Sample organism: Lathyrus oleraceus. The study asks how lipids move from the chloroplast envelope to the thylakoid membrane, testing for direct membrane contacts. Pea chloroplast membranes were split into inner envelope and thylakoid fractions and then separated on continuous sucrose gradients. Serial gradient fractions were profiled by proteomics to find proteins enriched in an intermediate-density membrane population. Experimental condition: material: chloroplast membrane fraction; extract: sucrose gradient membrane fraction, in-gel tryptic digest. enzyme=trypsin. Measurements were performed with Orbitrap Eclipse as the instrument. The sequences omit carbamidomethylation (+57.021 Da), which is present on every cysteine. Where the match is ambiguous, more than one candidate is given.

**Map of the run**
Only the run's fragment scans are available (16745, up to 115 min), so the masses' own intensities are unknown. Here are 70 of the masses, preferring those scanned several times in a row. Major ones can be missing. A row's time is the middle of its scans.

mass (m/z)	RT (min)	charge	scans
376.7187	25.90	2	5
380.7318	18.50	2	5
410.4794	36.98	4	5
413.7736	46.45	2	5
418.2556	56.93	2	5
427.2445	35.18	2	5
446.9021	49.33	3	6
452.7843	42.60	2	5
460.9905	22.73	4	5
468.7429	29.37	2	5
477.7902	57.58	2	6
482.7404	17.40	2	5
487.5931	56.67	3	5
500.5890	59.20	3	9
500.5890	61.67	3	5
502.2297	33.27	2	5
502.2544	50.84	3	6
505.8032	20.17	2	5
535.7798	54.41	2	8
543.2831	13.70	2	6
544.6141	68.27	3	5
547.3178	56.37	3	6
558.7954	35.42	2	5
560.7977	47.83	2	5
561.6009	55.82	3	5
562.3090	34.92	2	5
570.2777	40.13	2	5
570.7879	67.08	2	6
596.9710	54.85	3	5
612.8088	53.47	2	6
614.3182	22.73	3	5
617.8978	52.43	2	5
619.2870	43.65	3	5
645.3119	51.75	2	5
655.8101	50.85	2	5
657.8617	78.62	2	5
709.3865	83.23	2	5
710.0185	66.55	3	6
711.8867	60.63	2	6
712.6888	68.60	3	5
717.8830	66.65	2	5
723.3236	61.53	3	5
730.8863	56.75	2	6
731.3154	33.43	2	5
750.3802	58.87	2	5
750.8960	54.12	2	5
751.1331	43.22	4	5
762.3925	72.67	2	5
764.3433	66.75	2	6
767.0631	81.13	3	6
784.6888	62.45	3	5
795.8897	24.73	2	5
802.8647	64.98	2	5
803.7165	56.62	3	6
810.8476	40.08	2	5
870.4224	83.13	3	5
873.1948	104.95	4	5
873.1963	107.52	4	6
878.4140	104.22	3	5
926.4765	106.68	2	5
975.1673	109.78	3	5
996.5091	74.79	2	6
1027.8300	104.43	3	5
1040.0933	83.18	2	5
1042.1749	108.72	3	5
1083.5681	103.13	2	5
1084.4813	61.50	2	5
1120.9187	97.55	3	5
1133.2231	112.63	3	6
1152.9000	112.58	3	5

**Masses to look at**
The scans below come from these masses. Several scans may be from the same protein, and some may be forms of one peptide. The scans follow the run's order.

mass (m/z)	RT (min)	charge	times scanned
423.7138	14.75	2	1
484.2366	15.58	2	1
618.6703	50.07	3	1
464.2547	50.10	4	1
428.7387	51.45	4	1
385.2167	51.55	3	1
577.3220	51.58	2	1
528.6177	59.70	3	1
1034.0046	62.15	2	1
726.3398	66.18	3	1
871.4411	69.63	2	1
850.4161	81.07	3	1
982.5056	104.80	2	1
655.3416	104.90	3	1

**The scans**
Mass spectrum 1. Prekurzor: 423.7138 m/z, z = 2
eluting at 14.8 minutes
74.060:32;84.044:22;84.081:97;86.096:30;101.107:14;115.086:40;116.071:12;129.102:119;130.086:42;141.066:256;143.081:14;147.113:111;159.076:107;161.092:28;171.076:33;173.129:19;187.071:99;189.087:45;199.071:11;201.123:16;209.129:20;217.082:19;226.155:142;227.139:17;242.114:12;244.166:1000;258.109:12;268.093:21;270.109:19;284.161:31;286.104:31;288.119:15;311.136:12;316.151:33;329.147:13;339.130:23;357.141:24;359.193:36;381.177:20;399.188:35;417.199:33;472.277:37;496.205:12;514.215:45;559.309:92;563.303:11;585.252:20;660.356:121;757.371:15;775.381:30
What each peak is: y_2 at 244.17; y_2-H2O at 226.16; y_6 at 660.36; y_1-H2O at 129.10; y_1 at 147.11; a_2 at 159.08; b_2 at 187.07; Imm-K-NH3 at 84.08; y_5 at 559.31; TS internal at 189.09; y_1-NH3 at 130.09; y_4 at 472.28; y_3 at 359.19; SLD internal at 316.15; DTSL internal at 417.20; TS-H2O internal at 171.08; Imm-T at 74.06; y_7 at 775.38; Imm-L/I at 86.10; TS-CO internal at 161.09; b_4-H2O at 357.14; b_6-H2O at 585.25; DT internal at 217.08; b_3-H2O at 270.11; SL-CO internal at 173.13; y_2-NH3 at 227.14; SL internal at 201.12; b_3 at 288.12; y_7-H2O at 757.37; Imm-K at 101.11; DT-H2O internal at 199.07
Candidate peptides:
- ADTSLDPK | 99%

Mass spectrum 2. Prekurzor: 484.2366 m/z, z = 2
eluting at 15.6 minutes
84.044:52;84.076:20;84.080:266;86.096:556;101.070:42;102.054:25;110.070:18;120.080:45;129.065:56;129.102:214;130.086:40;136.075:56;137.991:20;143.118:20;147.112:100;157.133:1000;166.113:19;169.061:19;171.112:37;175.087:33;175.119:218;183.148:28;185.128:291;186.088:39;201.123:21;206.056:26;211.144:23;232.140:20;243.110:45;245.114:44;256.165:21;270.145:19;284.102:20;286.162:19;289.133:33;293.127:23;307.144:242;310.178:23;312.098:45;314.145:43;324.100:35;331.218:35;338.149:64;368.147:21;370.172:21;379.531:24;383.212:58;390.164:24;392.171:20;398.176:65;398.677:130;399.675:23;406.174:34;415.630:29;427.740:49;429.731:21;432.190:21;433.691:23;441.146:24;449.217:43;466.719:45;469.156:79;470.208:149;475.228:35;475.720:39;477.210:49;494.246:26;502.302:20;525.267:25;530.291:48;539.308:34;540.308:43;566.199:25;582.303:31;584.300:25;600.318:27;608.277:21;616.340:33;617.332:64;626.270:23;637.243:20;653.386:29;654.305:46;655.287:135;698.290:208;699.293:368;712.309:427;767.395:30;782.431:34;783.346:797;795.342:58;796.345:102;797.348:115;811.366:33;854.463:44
What each peak is: a_2 at 157.13; y_7 at 783.35; Imm-L/I at 86.10; y_6 at 712.31; b_2 at 185.13; Imm-K-NH3 at 84.08; y_2 at 307.14; y_1-H2O at 129.10; y_3 at 470.21; y_5 at 655.29; y_1 at 147.11; AG internal at 129.07; Imm-Y at 136.08; Imm-Q-NH3 at 84.04; GGQ internal at 243.11; AGGQ internal at 314.15; Imm-Q at 101.07; y_1-NH3 at 130.09; precursor-NH3^2+ at 475.72; GQ internal at 186.09; precursor-H2O^2+ at 475.23; YC internal at 324.10; GGQY internal at 406.17; y_2-H2O at 289.13; b_3 at 256.17
Candidate peptides:
- ALAGGQYCK | 99%

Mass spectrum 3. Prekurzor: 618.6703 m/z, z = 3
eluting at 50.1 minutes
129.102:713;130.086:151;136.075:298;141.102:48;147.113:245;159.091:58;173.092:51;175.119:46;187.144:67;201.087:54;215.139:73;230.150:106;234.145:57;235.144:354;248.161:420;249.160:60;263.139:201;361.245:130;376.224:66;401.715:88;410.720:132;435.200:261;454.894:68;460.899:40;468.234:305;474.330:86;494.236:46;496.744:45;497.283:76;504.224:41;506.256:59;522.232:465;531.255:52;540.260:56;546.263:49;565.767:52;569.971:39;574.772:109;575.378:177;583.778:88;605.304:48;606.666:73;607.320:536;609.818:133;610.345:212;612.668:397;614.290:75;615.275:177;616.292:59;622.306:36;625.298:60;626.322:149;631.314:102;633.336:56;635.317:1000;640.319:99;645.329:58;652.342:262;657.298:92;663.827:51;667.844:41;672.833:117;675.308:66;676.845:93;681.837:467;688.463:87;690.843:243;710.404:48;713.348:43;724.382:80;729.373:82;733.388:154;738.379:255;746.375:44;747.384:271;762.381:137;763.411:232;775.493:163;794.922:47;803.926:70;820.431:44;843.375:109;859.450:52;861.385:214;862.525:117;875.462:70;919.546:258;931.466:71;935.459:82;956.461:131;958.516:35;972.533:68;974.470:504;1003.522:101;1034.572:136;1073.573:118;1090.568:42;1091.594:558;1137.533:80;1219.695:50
What each peak is: b_5 at 635.32; y_1-H2O at 129.10; y_11 at 1091.59; a_5 at 607.32; b_9-H2O at 974.47; b_13-H2O^2+ at 681.84; b_4 at 522.23; y_2 at 248.16; precursor-H2O^3+ at 612.67; b_8^2+ at 468.23; Imm-Y at 136.08; b_14^2+ at 747.38; b_3 at 435.20; y_9 at 919.55; b_14-H2O^2+ at 738.38; y_1 at 147.11; b_13^2+ at 690.84; b_6 at 763.41; y_12^2+ at 610.35; y_5 at 575.38; y_7 at 775.49; y_1-NH3 at 130.09; y_10 at 1034.57; b_7^2+ at 410.72; y_3 at 361.25; y_8 at 862.53; b_11-H2O^2+ at 574.77; y_2-H2O at 230.15; b_12-H2O^2+ at 631.31; b_12^2+ at 640.32; b_7-H2O^2+ at 401.72; b_11^2+ at 583.78; y_6 at 688.46; y_4 at 474.33; b_8 at 935.46; IT internal at 215.14; b_15^2+ at 803.93; IT-CO internal at 187.14; b_10^2+ at 540.26; b_10-H2O^2+ at 531.26; y_12 at 1219.70; y_14^2+ at 710.40; b_15-H2O^2+ at 794.92; a_4 at 494.24; b_9^2+ at 496.74; b_7 at 820.43; b_4-H2O at 504.22
Candidate peptides:
- RYDSIKGDGSSITLLTK | 99%

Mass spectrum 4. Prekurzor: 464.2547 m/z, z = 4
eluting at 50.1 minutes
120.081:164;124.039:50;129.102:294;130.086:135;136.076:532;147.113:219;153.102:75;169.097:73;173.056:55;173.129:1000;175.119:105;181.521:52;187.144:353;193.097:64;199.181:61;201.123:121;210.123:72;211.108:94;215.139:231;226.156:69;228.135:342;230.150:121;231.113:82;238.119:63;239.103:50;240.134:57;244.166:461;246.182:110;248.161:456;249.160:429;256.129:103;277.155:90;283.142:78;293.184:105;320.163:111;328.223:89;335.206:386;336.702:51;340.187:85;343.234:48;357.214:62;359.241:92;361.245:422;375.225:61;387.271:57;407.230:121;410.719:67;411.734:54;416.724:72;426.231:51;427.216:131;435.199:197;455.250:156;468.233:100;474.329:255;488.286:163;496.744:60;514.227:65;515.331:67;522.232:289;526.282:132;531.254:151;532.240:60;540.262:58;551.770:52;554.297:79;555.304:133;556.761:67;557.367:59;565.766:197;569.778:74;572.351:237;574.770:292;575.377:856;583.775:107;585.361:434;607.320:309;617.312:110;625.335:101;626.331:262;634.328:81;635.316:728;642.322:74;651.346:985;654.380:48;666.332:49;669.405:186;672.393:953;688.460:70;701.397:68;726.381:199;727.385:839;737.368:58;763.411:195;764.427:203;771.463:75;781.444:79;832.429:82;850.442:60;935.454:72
Same neutral mass as scan 3, at another charge and at about the same time. The peaks in common include that scan's b_10^2+, b_11^2+, y_1, y_2, y_3, y_4, y_5 and y_6.
What each peak is: y_5 at 575.38; b_5 at 635.32; Imm-Y at 136.08; y_2 at 248.16; y_3 at 361.25; a_5 at 607.32; y_1-H2O at 129.10; b_11-H2O^2+ at 574.77; b_4 at 522.23; y_4 at 474.33; y_1 at 147.11; b_3 at 435.20; b_6 at 763.41; b_10-H2O^2+ at 531.25; y_1-NH3 at 130.09; b_12^3+ at 427.22; y_2-H2O at 230.15; b_11^2+ at 583.78; b_8^2+ at 468.23; ITL internal at 328.22; b_8 at 935.45; y_6 at 688.46; y_14-H2O^2+ at 701.40; b_7^2+ at 410.72; b_9^2+ at 496.74; y_5-H2O at 557.37; b_10^2+ at 540.26; y_3-H2O at 343.23
Candidate peptides:
- RYDSIKGDGSSITLLTK | 99%
Likely interfering peptide: SLTAFYPK [z=2] - b_2 at 201.12; y_2 at 244.17; y_3 at 407.23; y_4 at 554.30; y_5 at 625.34; y_6 at 726.38

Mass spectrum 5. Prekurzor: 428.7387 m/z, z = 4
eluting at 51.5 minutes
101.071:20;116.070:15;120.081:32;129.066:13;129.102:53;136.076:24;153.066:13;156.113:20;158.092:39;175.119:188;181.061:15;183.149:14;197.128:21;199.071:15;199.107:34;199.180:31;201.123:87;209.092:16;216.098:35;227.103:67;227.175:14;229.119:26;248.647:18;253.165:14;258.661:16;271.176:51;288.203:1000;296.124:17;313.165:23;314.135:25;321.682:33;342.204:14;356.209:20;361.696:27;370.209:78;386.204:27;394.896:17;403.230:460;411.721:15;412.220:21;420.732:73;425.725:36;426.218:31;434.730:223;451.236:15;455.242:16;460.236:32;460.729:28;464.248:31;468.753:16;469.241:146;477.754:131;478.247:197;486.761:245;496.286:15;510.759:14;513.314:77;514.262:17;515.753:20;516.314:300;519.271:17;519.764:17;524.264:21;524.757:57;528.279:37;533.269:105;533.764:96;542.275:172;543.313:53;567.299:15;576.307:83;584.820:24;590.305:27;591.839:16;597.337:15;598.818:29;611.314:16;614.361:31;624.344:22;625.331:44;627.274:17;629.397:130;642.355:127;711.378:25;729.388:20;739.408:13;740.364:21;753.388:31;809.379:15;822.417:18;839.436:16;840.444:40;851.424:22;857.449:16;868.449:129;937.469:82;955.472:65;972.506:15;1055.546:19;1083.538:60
What each peak is: y_2 at 288.20; y_3 at 403.23; y_4 at 516.31; b_7^2+ at 434.73; b_8^2+ at 478.25; y_1 at 175.12; b_9^2+ at 542.28; b_8-H2O^2+ at 469.24; y_5 at 629.40; b_7 at 868.45; b_5 at 642.36; b_9-H2O^2+ at 533.27; b_9-NH3^2+ at 533.76; LD-CO internal at 201.12; b_8-H2O at 937.47; b_6^2+ at 370.21; b_4 at 513.31; EP internal at 227.10; b_9 at 1083.54; y_2-NH3 at 271.18; b_5-NH3 at 625.33; y_1-NH3 at 158.09; b_7-H2O^2+ at 425.73; SQ internal at 216.10; EP-CO internal at 199.11; b_5^2+ at 321.68; b_7-NH3^2+ at 426.22; LL-CO internal at 199.18; a_5 at 614.36; b_10^2+ at 598.82; b_6-NH3^2+ at 361.70; y_3-NH3 at 386.20; b_10-NH3^2+ at 590.31; LD internal at 229.12; PES internal at 314.14; b_5-NH3^2+ at 313.17; b_7-NH3 at 851.42; b_5-H2O at 624.34; Imm-Q at 101.07; a_9 at 1055.55; b_4-NH3^2+ at 248.65; PES-H2O internal at 296.12; LRDE internal at 514.26; EP-H2O internal at 209.09; y_4^2+ at 258.66; b_4-NH3 at 496.29; LL internal at 227.18; LLD internal at 342.20; b_6 at 739.41
Candidate peptides:
- KLRDEPESQLLDIR | 99%

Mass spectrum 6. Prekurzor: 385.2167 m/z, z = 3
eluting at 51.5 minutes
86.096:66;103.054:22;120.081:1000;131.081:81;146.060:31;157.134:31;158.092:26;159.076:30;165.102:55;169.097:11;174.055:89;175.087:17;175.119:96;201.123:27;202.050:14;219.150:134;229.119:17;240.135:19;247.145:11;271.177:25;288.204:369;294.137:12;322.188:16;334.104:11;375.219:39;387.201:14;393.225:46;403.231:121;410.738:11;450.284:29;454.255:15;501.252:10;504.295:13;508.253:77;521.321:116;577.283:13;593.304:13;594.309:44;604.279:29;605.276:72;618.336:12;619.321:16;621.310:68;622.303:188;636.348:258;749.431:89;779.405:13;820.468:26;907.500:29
What each peak is: Imm-F at 120.08; y_5 at 636.35; a_2 at 219.15; y_4 at 521.32; y_6 at 749.43; SA-CO internal at 131.08; Imm-L/I at 86.10; y_6^2+ at 375.22; SA internal at 159.08; y_8 at 907.50; y_3 at 450.28; ID-CO internal at 201.12; y_7 at 820.47; ID internal at 229.12; y_5-NH3 at 619.32; y_8^2+ at 454.26; b_4-H2O at 387.20; y_4-NH3 at 504.30; y_5-H2O at 618.34; y_7^2+ at 410.74; b_2 at 247.15
Candidate peptides:
- FVSAIDAFRK | 99%

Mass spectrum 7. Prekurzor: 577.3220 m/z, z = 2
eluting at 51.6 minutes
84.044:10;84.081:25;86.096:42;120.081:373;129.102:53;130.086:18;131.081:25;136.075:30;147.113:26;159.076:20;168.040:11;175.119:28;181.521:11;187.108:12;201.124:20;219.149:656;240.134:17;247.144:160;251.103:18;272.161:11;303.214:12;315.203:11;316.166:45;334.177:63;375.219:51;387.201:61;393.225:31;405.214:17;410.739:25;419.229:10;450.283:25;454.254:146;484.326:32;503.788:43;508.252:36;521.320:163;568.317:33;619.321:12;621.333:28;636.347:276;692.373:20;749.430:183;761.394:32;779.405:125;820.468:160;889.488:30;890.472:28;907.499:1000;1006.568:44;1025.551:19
Same neutral mass as scan 6, in a different charge state and at about the same time. The peaks in common include that scan's y_4, y_5, y_6, y_6^2+, y_7, y_7^2+, y_8 and y_8^2+.
What each peak is: y_8 at 907.50; a_2 at 219.15; Imm-F at 120.08; y_5 at 636.35; y_6 at 749.43; y_4 at 521.32; b_2 at 247.14; y_7 at 820.47; y_8^2+ at 454.25; b_3 at 334.18; b_4-H2O at 387.20; y_1-H2O at 129.10; y_6^2+ at 375.22; b_3-H2O at 316.17; y_9 at 1006.57; y_9^2+ at 503.79; Imm-L/I at 86.10; precursor-H2O^2+ at 568.32; y_8-H2O at 889.49; y_8-NH3 at 890.47; y_1 at 147.11; y_7^2+ at 410.74; SA-CO internal at 131.08; Imm-K-NH3 at 84.08; y_3 at 450.28; SA internal at 159.08; y_1-NH3 at 130.09; b_4 at 405.21; y_2 at 303.21; y_5-NH3 at 619.32; VS internal at 187.11; SAI internal at 272.16
Candidate peptides:
- FVSAIDAFRK | 99%

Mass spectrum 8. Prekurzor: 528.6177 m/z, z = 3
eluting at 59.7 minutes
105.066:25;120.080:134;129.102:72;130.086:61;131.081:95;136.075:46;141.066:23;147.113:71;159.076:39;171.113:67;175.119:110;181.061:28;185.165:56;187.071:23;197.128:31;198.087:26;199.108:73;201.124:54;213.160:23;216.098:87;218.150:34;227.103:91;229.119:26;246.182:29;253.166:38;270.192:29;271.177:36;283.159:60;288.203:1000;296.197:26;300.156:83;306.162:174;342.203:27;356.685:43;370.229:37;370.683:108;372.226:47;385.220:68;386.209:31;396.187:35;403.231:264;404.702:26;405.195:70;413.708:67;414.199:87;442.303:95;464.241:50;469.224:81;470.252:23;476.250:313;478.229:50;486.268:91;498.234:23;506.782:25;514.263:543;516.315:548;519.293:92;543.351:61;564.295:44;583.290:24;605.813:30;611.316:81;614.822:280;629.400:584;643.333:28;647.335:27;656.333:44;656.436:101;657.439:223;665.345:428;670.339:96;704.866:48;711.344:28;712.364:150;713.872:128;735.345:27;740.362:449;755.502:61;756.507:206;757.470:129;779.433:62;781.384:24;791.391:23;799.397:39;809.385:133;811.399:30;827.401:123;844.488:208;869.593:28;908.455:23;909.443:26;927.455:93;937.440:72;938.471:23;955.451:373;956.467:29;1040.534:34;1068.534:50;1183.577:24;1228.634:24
Relative to scan 5, this peptide measures about 128.09 Da lighter. Shared peaks include scan 5's y_1, y_2, y_3, y_4 and y_5. Moved by the same mass, divided by the ion's charge: that scan's b_4 to 385.22 (b_3 here), b_5 to 514.26 (b_4 here), b_6 to 611.32 (b_5 here), b_6^2+ to 306.16 (b_5^2+ here), b_7 to 740.36 (b_6 here).
What each peak is: y_2 at 288.20; y_5 at 629.40; y_4 at 516.32; b_4 at 514.26; b_6 at 740.36; b_8 at 955.45; y_3 at 403.23; y_7 at 844.49; b_5^2+ at 306.16; a_6 at 712.36; b_7-H2O at 809.39; y_1 at 175.12; b_6^2+ at 370.68; a_8 at 927.46; a_4 at 486.27; EP internal at 227.10; SQ internal at 216.10; b_7^2+ at 414.20; b_5 at 611.32; b_8-H2O^2+ at 469.22; EP-CO internal at 199.11; b_8-H2O at 937.44; b_7-H2O^2+ at 405.20; b_3 at 385.22; LD-CO internal at 201.12; b_8^2+ at 478.23; b_9 at 1068.53; b_2-NH3 at 253.17; y_6-H2O^2+ at 370.23; y_2-NH3 at 271.18; a_9 at 1040.53; y_3-NH3 at 386.21; b_2 at 270.19; LLD internal at 342.20; LD internal at 229.12; SQ-H2O internal at 198.09; RDEP internal at 498.23
Candidate peptides:
- LRDEPESQLLDIR | 99%
Likely interfering peptide: ADIVITPVVK [z=2] - y_1 at 147.11; b_2 at 187.07; y_2 at 246.18; b_3 at 300.16; y_4 at 442.30; y_5 at 543.35; y_6 at 656.44; y_7 at 755.50

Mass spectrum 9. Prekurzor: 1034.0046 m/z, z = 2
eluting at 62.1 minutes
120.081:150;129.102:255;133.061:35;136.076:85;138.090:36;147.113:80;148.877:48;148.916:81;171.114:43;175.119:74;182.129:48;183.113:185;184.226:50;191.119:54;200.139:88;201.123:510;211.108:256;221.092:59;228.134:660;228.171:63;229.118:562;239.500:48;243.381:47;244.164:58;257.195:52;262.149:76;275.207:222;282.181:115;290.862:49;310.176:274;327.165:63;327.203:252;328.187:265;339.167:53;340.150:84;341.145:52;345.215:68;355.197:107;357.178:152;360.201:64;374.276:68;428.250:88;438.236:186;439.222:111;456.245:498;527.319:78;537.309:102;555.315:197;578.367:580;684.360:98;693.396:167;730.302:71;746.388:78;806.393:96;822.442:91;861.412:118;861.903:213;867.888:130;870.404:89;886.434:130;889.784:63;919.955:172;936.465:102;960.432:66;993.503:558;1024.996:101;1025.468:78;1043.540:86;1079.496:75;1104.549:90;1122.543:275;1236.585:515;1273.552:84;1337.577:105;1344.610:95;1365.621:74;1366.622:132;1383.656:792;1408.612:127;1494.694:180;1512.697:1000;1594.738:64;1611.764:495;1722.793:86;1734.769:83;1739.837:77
What each peak is: y_13 at 1512.70; y_12 at 1383.66; VQ internal at 228.13; y_5 at 578.37; b_2 at 229.12; y_9 at 993.50; y_11 at 1236.59; a_2 at 201.12; b_4 at 456.25; y_14 at 1611.76; y_10 at 1122.54; b_3-H2O at 310.18; b_3 at 328.19; b_2-H2O at 211.11; y_1-H2O at 129.10; VVQ internal at 327.20; y_2 at 275.21; y_15-NH3^2+ at 861.90; b_5 at 555.32; b_4-H2O at 438.24; y_13-H2O at 1494.69; y_16^2+ at 919.96; y_6 at 693.40; QVE internal at 357.18; Imm-F at 120.08; y_12-NH3 at 1366.62; y_15-H2O^2+ at 861.41; b_4-NH3 at 439.22; b_5-H2O at 537.31; precursor-H2O^2+ at 1025.00; b_6 at 684.36; y_14^2+ at 806.39; y_7 at 822.44; VQ-CO internal at 200.14; a_4 at 428.25; y_15-NH3 at 1722.79; y_1 at 147.11; a_5 at 527.32; y_15 at 1739.84; y_3 at 374.28; y_14-NH3 at 1594.74; VK internal at 228.17; QVE-H2O internal at 339.17; y_2-H2O at 257.20
Candidate peptides:
- EVVQVEFNEGNEDGFVKK | 99%

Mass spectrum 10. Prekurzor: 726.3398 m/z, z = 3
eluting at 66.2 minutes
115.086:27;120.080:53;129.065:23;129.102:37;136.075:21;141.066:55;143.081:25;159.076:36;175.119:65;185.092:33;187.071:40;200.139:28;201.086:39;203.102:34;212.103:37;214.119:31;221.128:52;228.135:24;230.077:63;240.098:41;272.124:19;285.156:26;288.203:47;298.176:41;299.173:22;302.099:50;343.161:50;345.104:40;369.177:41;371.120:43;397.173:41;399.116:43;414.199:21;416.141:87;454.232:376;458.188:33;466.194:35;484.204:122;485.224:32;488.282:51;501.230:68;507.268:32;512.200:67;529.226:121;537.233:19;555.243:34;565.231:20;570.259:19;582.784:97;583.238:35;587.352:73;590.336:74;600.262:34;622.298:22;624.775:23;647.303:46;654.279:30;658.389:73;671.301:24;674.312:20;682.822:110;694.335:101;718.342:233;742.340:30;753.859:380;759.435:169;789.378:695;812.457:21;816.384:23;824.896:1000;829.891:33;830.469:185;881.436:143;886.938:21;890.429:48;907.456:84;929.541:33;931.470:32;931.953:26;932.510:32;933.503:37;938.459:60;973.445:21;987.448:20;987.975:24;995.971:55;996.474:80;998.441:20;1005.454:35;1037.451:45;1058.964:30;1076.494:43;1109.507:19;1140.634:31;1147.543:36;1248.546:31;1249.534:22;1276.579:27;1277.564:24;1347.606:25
What each peak is: y_16^2+ at 824.90; y_15^2+ at 789.38; y_14^2+ at 753.86; y_7^2+ at 454.23; y_13^2+ at 718.34; y_17^2+ at 881.44; b_5 at 529.23; y_12^2+ at 682.82; y_5 at 694.34; y_10^2+ at 582.78; b_4 at 416.14; y_7 at 907.46; y_19^2+ M+1 at 996.47; a_5 at 501.23; b_5-NH3 at 512.20; y_1 at 175.12; DN internal at 230.08; y_18^2+ at 938.46; y_19^2+ at 995.97; b_3 at 302.10; DNL internal at 343.16; y_7-NH3 at 890.43; y_11^2+ at 647.30; b_4-NH3 at 399.12; y_9-NH3 at 1076.49; DDN internal at 345.10; b_2 at 187.07; AE internal at 201.09; a_2 at 159.08; b_6-NH3 at 583.24; y_8-NH3 at 1005.45; b_6 at 600.26; DDNL internal at 458.19; AAA internal at 214.12; b_8 at 742.34; b_7-NH3 at 654.28; NL-CO internal at 200.14; y_11-NH3 at 1276.58; AA-CO internal at 115.09; AAAA internal at 285.16; y_12-NH3 at 1347.61; AA internal at 143.08; b_7 at 671.30; NL internal at 228.14; y_16-NH3^2+ at 816.38; NLA internal at 299.17; DNLA internal at 414.20; Imm-Y at 136.08; y_12-NH3^2+ at 674.31; AAE internal at 272.12
Candidate peptides:
- ADDNLAAAAAEAADGRPVYCR | 99%
Likely interfering peptide: TTITM(ox)DKNDPNVATAVAELR [z=3] - b_2 at 203.10; y_2 at 288.20; y_4 at 488.28; y_5 at 587.35; y_6 at 658.39; y_7 at 759.44; y_8 at 830.47; y_9 at 929.54; y_11 at 1140.63

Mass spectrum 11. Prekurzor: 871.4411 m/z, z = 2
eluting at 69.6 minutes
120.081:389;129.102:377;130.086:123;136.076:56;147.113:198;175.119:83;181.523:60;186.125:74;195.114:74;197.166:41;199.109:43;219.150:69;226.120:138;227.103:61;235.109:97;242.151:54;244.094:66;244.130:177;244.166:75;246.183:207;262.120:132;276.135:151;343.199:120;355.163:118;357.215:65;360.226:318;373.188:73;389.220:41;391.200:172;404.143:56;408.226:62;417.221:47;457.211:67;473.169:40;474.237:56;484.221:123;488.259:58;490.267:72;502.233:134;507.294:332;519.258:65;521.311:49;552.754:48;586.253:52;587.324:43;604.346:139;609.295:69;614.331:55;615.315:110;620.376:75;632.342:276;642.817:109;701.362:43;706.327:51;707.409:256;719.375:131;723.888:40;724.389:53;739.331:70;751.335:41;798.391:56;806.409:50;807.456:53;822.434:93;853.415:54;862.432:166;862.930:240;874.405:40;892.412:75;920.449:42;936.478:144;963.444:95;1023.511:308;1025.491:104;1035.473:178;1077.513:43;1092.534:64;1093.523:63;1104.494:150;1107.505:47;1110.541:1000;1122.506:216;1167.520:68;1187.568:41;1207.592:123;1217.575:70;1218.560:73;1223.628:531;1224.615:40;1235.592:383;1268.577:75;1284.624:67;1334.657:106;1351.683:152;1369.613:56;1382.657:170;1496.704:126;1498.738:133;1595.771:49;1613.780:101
What each peak is: y_10 at 1110.54; y_11 at 1223.63; Imm-F at 120.08; b_11 at 1235.59; y_1-H2O at 129.10; y_4 at 507.29; y_3 at 360.23; y_9 at 1023.51; b_5 at 632.34; y_6 at 707.41; precursor-NH3^2+ at 862.93; b_10 at 1122.51; y_2 at 246.18; y_1 at 147.11; b_9 at 1035.47; b_2 at 244.13; b_3 at 391.20; b_12 at 1382.66; precursor-H2O^2+ at 862.43; y_12 at 1351.68; FQ internal at 276.14; b_10-H2O at 1104.49; y_8 at 936.48; a_5 at 604.35; b_2-H2O at 226.12; b_4-NH3 at 502.23; y_13 at 1498.74; FN internal at 262.12; b_6 at 719.38; b_13 at 1496.70; a_11 at 1207.59; y_1-NH3 at 130.09; y_3-NH3 at 343.20; b_5-NH3 at 615.32; y_12-NH3 at 1334.66; y_14 at 1613.78; y_7 at 822.43; y_5 at 620.38; b_11-NH3 at 1218.56; b_3-H2O at 373.19; y_4-NH3 at 490.27; b_11-H2O at 1217.58; b_11-H2O^2+ at 609.30; b_4 at 519.26; y_10-H2O at 1092.53; y_10-NH3 at 1093.52; b_2-NH3 at 227.10; SSND internal at 404.14; b_14^2+ at 798.39; b_5-H2O at 614.33; QL internal at 242.15; b_7 at 806.41; b_14 at 1595.77; b_10-H2O^2+ at 552.75; b_6-H2O at 701.36; b_8 at 920.45; FQL internal at 389.22
Candidate peptides:
- KDFQLSSNDSLFNVK | 99%

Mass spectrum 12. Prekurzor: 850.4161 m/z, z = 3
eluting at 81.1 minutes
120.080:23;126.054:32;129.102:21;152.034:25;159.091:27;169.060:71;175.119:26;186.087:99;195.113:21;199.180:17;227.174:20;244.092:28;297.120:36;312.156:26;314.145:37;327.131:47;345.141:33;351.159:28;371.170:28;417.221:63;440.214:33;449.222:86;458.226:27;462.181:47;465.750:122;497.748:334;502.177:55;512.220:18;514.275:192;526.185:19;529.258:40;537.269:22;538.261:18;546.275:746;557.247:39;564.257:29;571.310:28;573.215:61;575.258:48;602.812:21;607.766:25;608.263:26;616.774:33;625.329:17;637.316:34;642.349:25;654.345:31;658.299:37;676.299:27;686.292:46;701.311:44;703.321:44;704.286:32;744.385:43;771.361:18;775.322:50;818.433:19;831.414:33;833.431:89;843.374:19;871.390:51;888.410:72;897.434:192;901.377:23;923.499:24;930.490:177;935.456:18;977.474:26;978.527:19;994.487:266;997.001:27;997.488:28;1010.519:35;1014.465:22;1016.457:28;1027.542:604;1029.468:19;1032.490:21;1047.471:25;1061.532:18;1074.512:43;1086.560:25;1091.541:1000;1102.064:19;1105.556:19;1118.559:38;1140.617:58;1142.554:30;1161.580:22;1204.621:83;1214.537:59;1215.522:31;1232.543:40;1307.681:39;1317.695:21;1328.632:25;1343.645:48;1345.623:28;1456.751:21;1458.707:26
What each peak is: y_9 at 1091.54; y_9^2+ at 546.28; y_9-CH4SO at 1027.54; y_8^2+ at 497.75; y_8 at 994.49; y_9-CH4SO^2+ at 514.28; y_7 at 897.43; y_8-CH4SO at 930.49; y_8-CH4SO^2+ at 465.75; b_2 at 186.09; y_7^2+ at 449.22; y_10 at 1204.62; b_8 at 888.41; b_2-NH3 at 169.06; y_3 at 417.22; b_11-H2O at 1214.54; b_8-NH3 at 871.39; b_7 at 775.32; GWM(ox)A internal at 462.18; QDT-H2O internal at 327.13; y_5 at 701.31; y_9-NH3 at 1074.51; b_11 at 1232.54; b_5 at 557.25; y_19^2+ at 1118.56; b_3 at 314.15; b_3-NH3 at 297.12; y_5-CH4SO at 637.32; y_14^2+ at 831.41; QDT internal at 345.14; b_6 at 704.29; b_11-NH3 at 1215.52; y_4 at 564.26; b_4 at 371.17; QD internal at 244.09; b_9 at 1016.46; b_12 at 1345.62; y_5^2+ at 351.16; IQDT internal at 458.23; y_17^2+ at 997.00; Imm-W at 159.09; b_13 at 1458.71; y_8-NH3 at 977.47; y_1 at 175.12; y_19-CH4SO^2+ at 1086.56; y_16^2+ at 923.50; y_11 at 1317.70; y_10^2+ at 602.81; PP internal at 195.11; LL internal at 227.17; LL-CO internal at 199.18
Candidate peptides:
- GQQGWM(ox)AIQDTLLPPPVHM(ox)NQR | 99%

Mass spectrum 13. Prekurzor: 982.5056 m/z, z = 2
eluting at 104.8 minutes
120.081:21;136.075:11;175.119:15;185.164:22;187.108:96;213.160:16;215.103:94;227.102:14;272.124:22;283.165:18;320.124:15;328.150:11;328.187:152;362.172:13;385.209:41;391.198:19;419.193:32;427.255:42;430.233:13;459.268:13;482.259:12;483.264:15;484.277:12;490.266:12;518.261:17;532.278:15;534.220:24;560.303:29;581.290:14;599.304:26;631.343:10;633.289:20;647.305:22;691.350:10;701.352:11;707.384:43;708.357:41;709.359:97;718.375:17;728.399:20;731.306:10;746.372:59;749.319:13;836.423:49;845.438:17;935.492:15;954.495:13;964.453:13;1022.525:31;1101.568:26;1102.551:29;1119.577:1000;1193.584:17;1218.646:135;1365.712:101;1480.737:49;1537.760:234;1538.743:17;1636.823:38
What each peak is: y_10 at 1119.58; y_14 at 1537.76; b_3 at 328.19; y_11 at 1218.65; y_12 at 1365.71; a_2 at 187.11; b_2 at 215.10; b_7 at 746.37; y_13 at 1480.74; y_7 at 836.42; y_6 at 707.38; b_4 at 427.26; LVGD internal at 385.21; y_15 at 1636.82; VGDF internal at 419.19; y_9 at 1022.53; y_10-NH3 at 1102.55; b_6 at 599.30; y_10-H2O at 1101.57; VL-CO internal at 185.16; VGD internal at 272.12; Imm-F at 120.08; a_7 at 718.38; b_8 at 845.44; VL internal at 213.16; GDF internal at 320.12; y_1 at 175.12; y_8 at 935.49; b_6-H2O at 581.29; y_4 at 459.27; DFV internal at 362.17; b_5 at 484.28
Candidate peptides:
- DVLVGDFVPSVEFTGNIR | 99%

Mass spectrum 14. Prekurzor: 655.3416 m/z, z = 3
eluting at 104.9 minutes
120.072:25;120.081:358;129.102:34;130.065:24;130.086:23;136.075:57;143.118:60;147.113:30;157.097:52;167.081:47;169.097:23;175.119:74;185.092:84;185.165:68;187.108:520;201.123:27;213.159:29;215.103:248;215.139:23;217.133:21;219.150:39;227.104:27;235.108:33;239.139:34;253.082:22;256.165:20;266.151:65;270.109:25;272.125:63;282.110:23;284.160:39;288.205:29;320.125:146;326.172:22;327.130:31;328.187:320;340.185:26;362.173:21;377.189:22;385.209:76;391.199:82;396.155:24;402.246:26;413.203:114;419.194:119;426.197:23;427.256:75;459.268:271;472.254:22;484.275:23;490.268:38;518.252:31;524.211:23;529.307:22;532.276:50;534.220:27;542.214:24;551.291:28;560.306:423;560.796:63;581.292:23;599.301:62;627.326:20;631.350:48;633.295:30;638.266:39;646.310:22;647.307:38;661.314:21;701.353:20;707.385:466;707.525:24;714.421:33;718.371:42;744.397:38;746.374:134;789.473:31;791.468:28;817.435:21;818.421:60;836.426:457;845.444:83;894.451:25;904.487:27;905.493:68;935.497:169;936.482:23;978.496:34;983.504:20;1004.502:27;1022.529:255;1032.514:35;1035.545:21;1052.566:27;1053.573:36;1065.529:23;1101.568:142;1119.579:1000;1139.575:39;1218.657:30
The same neutral mass as scan 13, in a different charge state and at about the same time. Recurring here: scan 13's y_1, y_4, y_6, y_7, y_8, y_9, y_10 and y_11.
What each peak is: y_10 at 1119.58; a_2 at 187.11; y_6 at 707.39; y_7 at 836.43; Imm-F at 120.08; b_3 at 328.19; y_4 at 459.27; y_9 at 1022.53; b_2 at 215.10; y_8 at 935.50; GDF internal at 320.13; y_10-H2O at 1101.57; b_7 at 746.37; VGDF internal at 419.19; PSVE internal at 413.20; PS internal at 185.09; b_8 at 845.44; LVGD internal at 385.21; b_4 at 427.26; y_1 at 175.12; VL-CO internal at 185.17; VPS-H2O internal at 266.15; VGD internal at 272.13; b_6 at 599.30; y_7-H2O at 818.42; VG internal at 157.10; PS-H2O internal at 167.08; VPS internal at 284.16; VG-CO internal at 129.10; y_11 at 1218.66; VL internal at 213.16; y_2 at 288.21; y_10-H2O^2+ at 551.29; y_3 at 402.25; b_5 at 484.28; b_6-H2O at 581.29; DFV internal at 362.17
Candidate peptides:
- DVLVGDFVPSVEFTGNIR | 99%

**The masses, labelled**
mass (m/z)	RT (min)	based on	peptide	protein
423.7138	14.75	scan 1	ADTSLDPK	Uncharacterized protein (A0A9D5ANP0)
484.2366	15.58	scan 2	ALAGGQYCK	Protein CONSERVED IN THE GREEN LINEAGE AND DIATOMS 27 (A0A9D4YI69)
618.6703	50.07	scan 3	RYDSIKGDGSSITLLTK	Uncharacterized protein (A0A9D5ANP0)
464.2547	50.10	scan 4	RYDSIKGDGSSITLLTK	Uncharacterized protein (A0A9D5ANP0)
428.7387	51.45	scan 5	KLRDEPESQLLDIR	Rhodanese-like domain-containing protein 4A, chloroplastic (A0A9D4Y122)
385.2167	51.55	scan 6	FVSAIDAFRK	Rhodanese-like domain-containing protein 4A, chloroplastic (A0A9D4Y122)
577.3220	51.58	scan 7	FVSAIDAFRK	Rhodanese-like domain-containing protein 4A, chloroplastic (A0A9D4Y122)
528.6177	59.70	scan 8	LRDEPESQLLDIR	Rhodanese-like domain-containing protein 4A, chloroplastic (A0A9D4Y122)
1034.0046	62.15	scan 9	EVVQVEFNEGNEDGFVKK	Rhodanese-like domain-containing protein 4A, chloroplastic (A0A9D4Y122)
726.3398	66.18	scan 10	ADDNLAAAAAEAADGRPVYCR	Protein CONSERVED IN THE GREEN LINEAGE AND DIATOMS 27 (A0A9D4YI69)
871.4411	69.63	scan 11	KDFQLSSNDSLFNVK	Uncharacterized protein (A0A9D5ANP0)
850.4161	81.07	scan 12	GQQGWM(ox)AIQDTLLPPPVHM(ox)NQR	Rhodanese-like domain-containing protein 4A, chloroplastic (A0A9D4Y122)
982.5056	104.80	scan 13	DVLVGDFVPSVEFTGNIR	Uncharacterized protein (A0A9D5ANP0)
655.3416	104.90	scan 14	DVLVGDFVPSVEFTGNIR	Uncharacterized protein (A0A9D5ANP0)

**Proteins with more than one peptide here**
- Scans 1, 3, 4, 11, 13 and 14: 4 peptides of Uncharacterized protein (KIW84_057316, A0A9D5ANP0). These scans cover residues 121-138, 214-221, 381-395 and 475-491 of its 493 residues.
- Scans 2 and 10: 2 peptides of Protein CONSERVED IN THE GREEN LINEAGE AND DIATOMS 27 (KIW84_024969, A0A9D4YI69). These scans cover residues 280-300 and 306-314 of its 320 residues.
- Scans 5, 6, 7, 8, 9 and 12: 5 peptides of Rhodanese-like domain-containing protein 4A, chloroplastic (KIW84_033341, A0A9D4Y122). These scans cover residues 132-154, 173-190 and 237-258 of its 342 residues.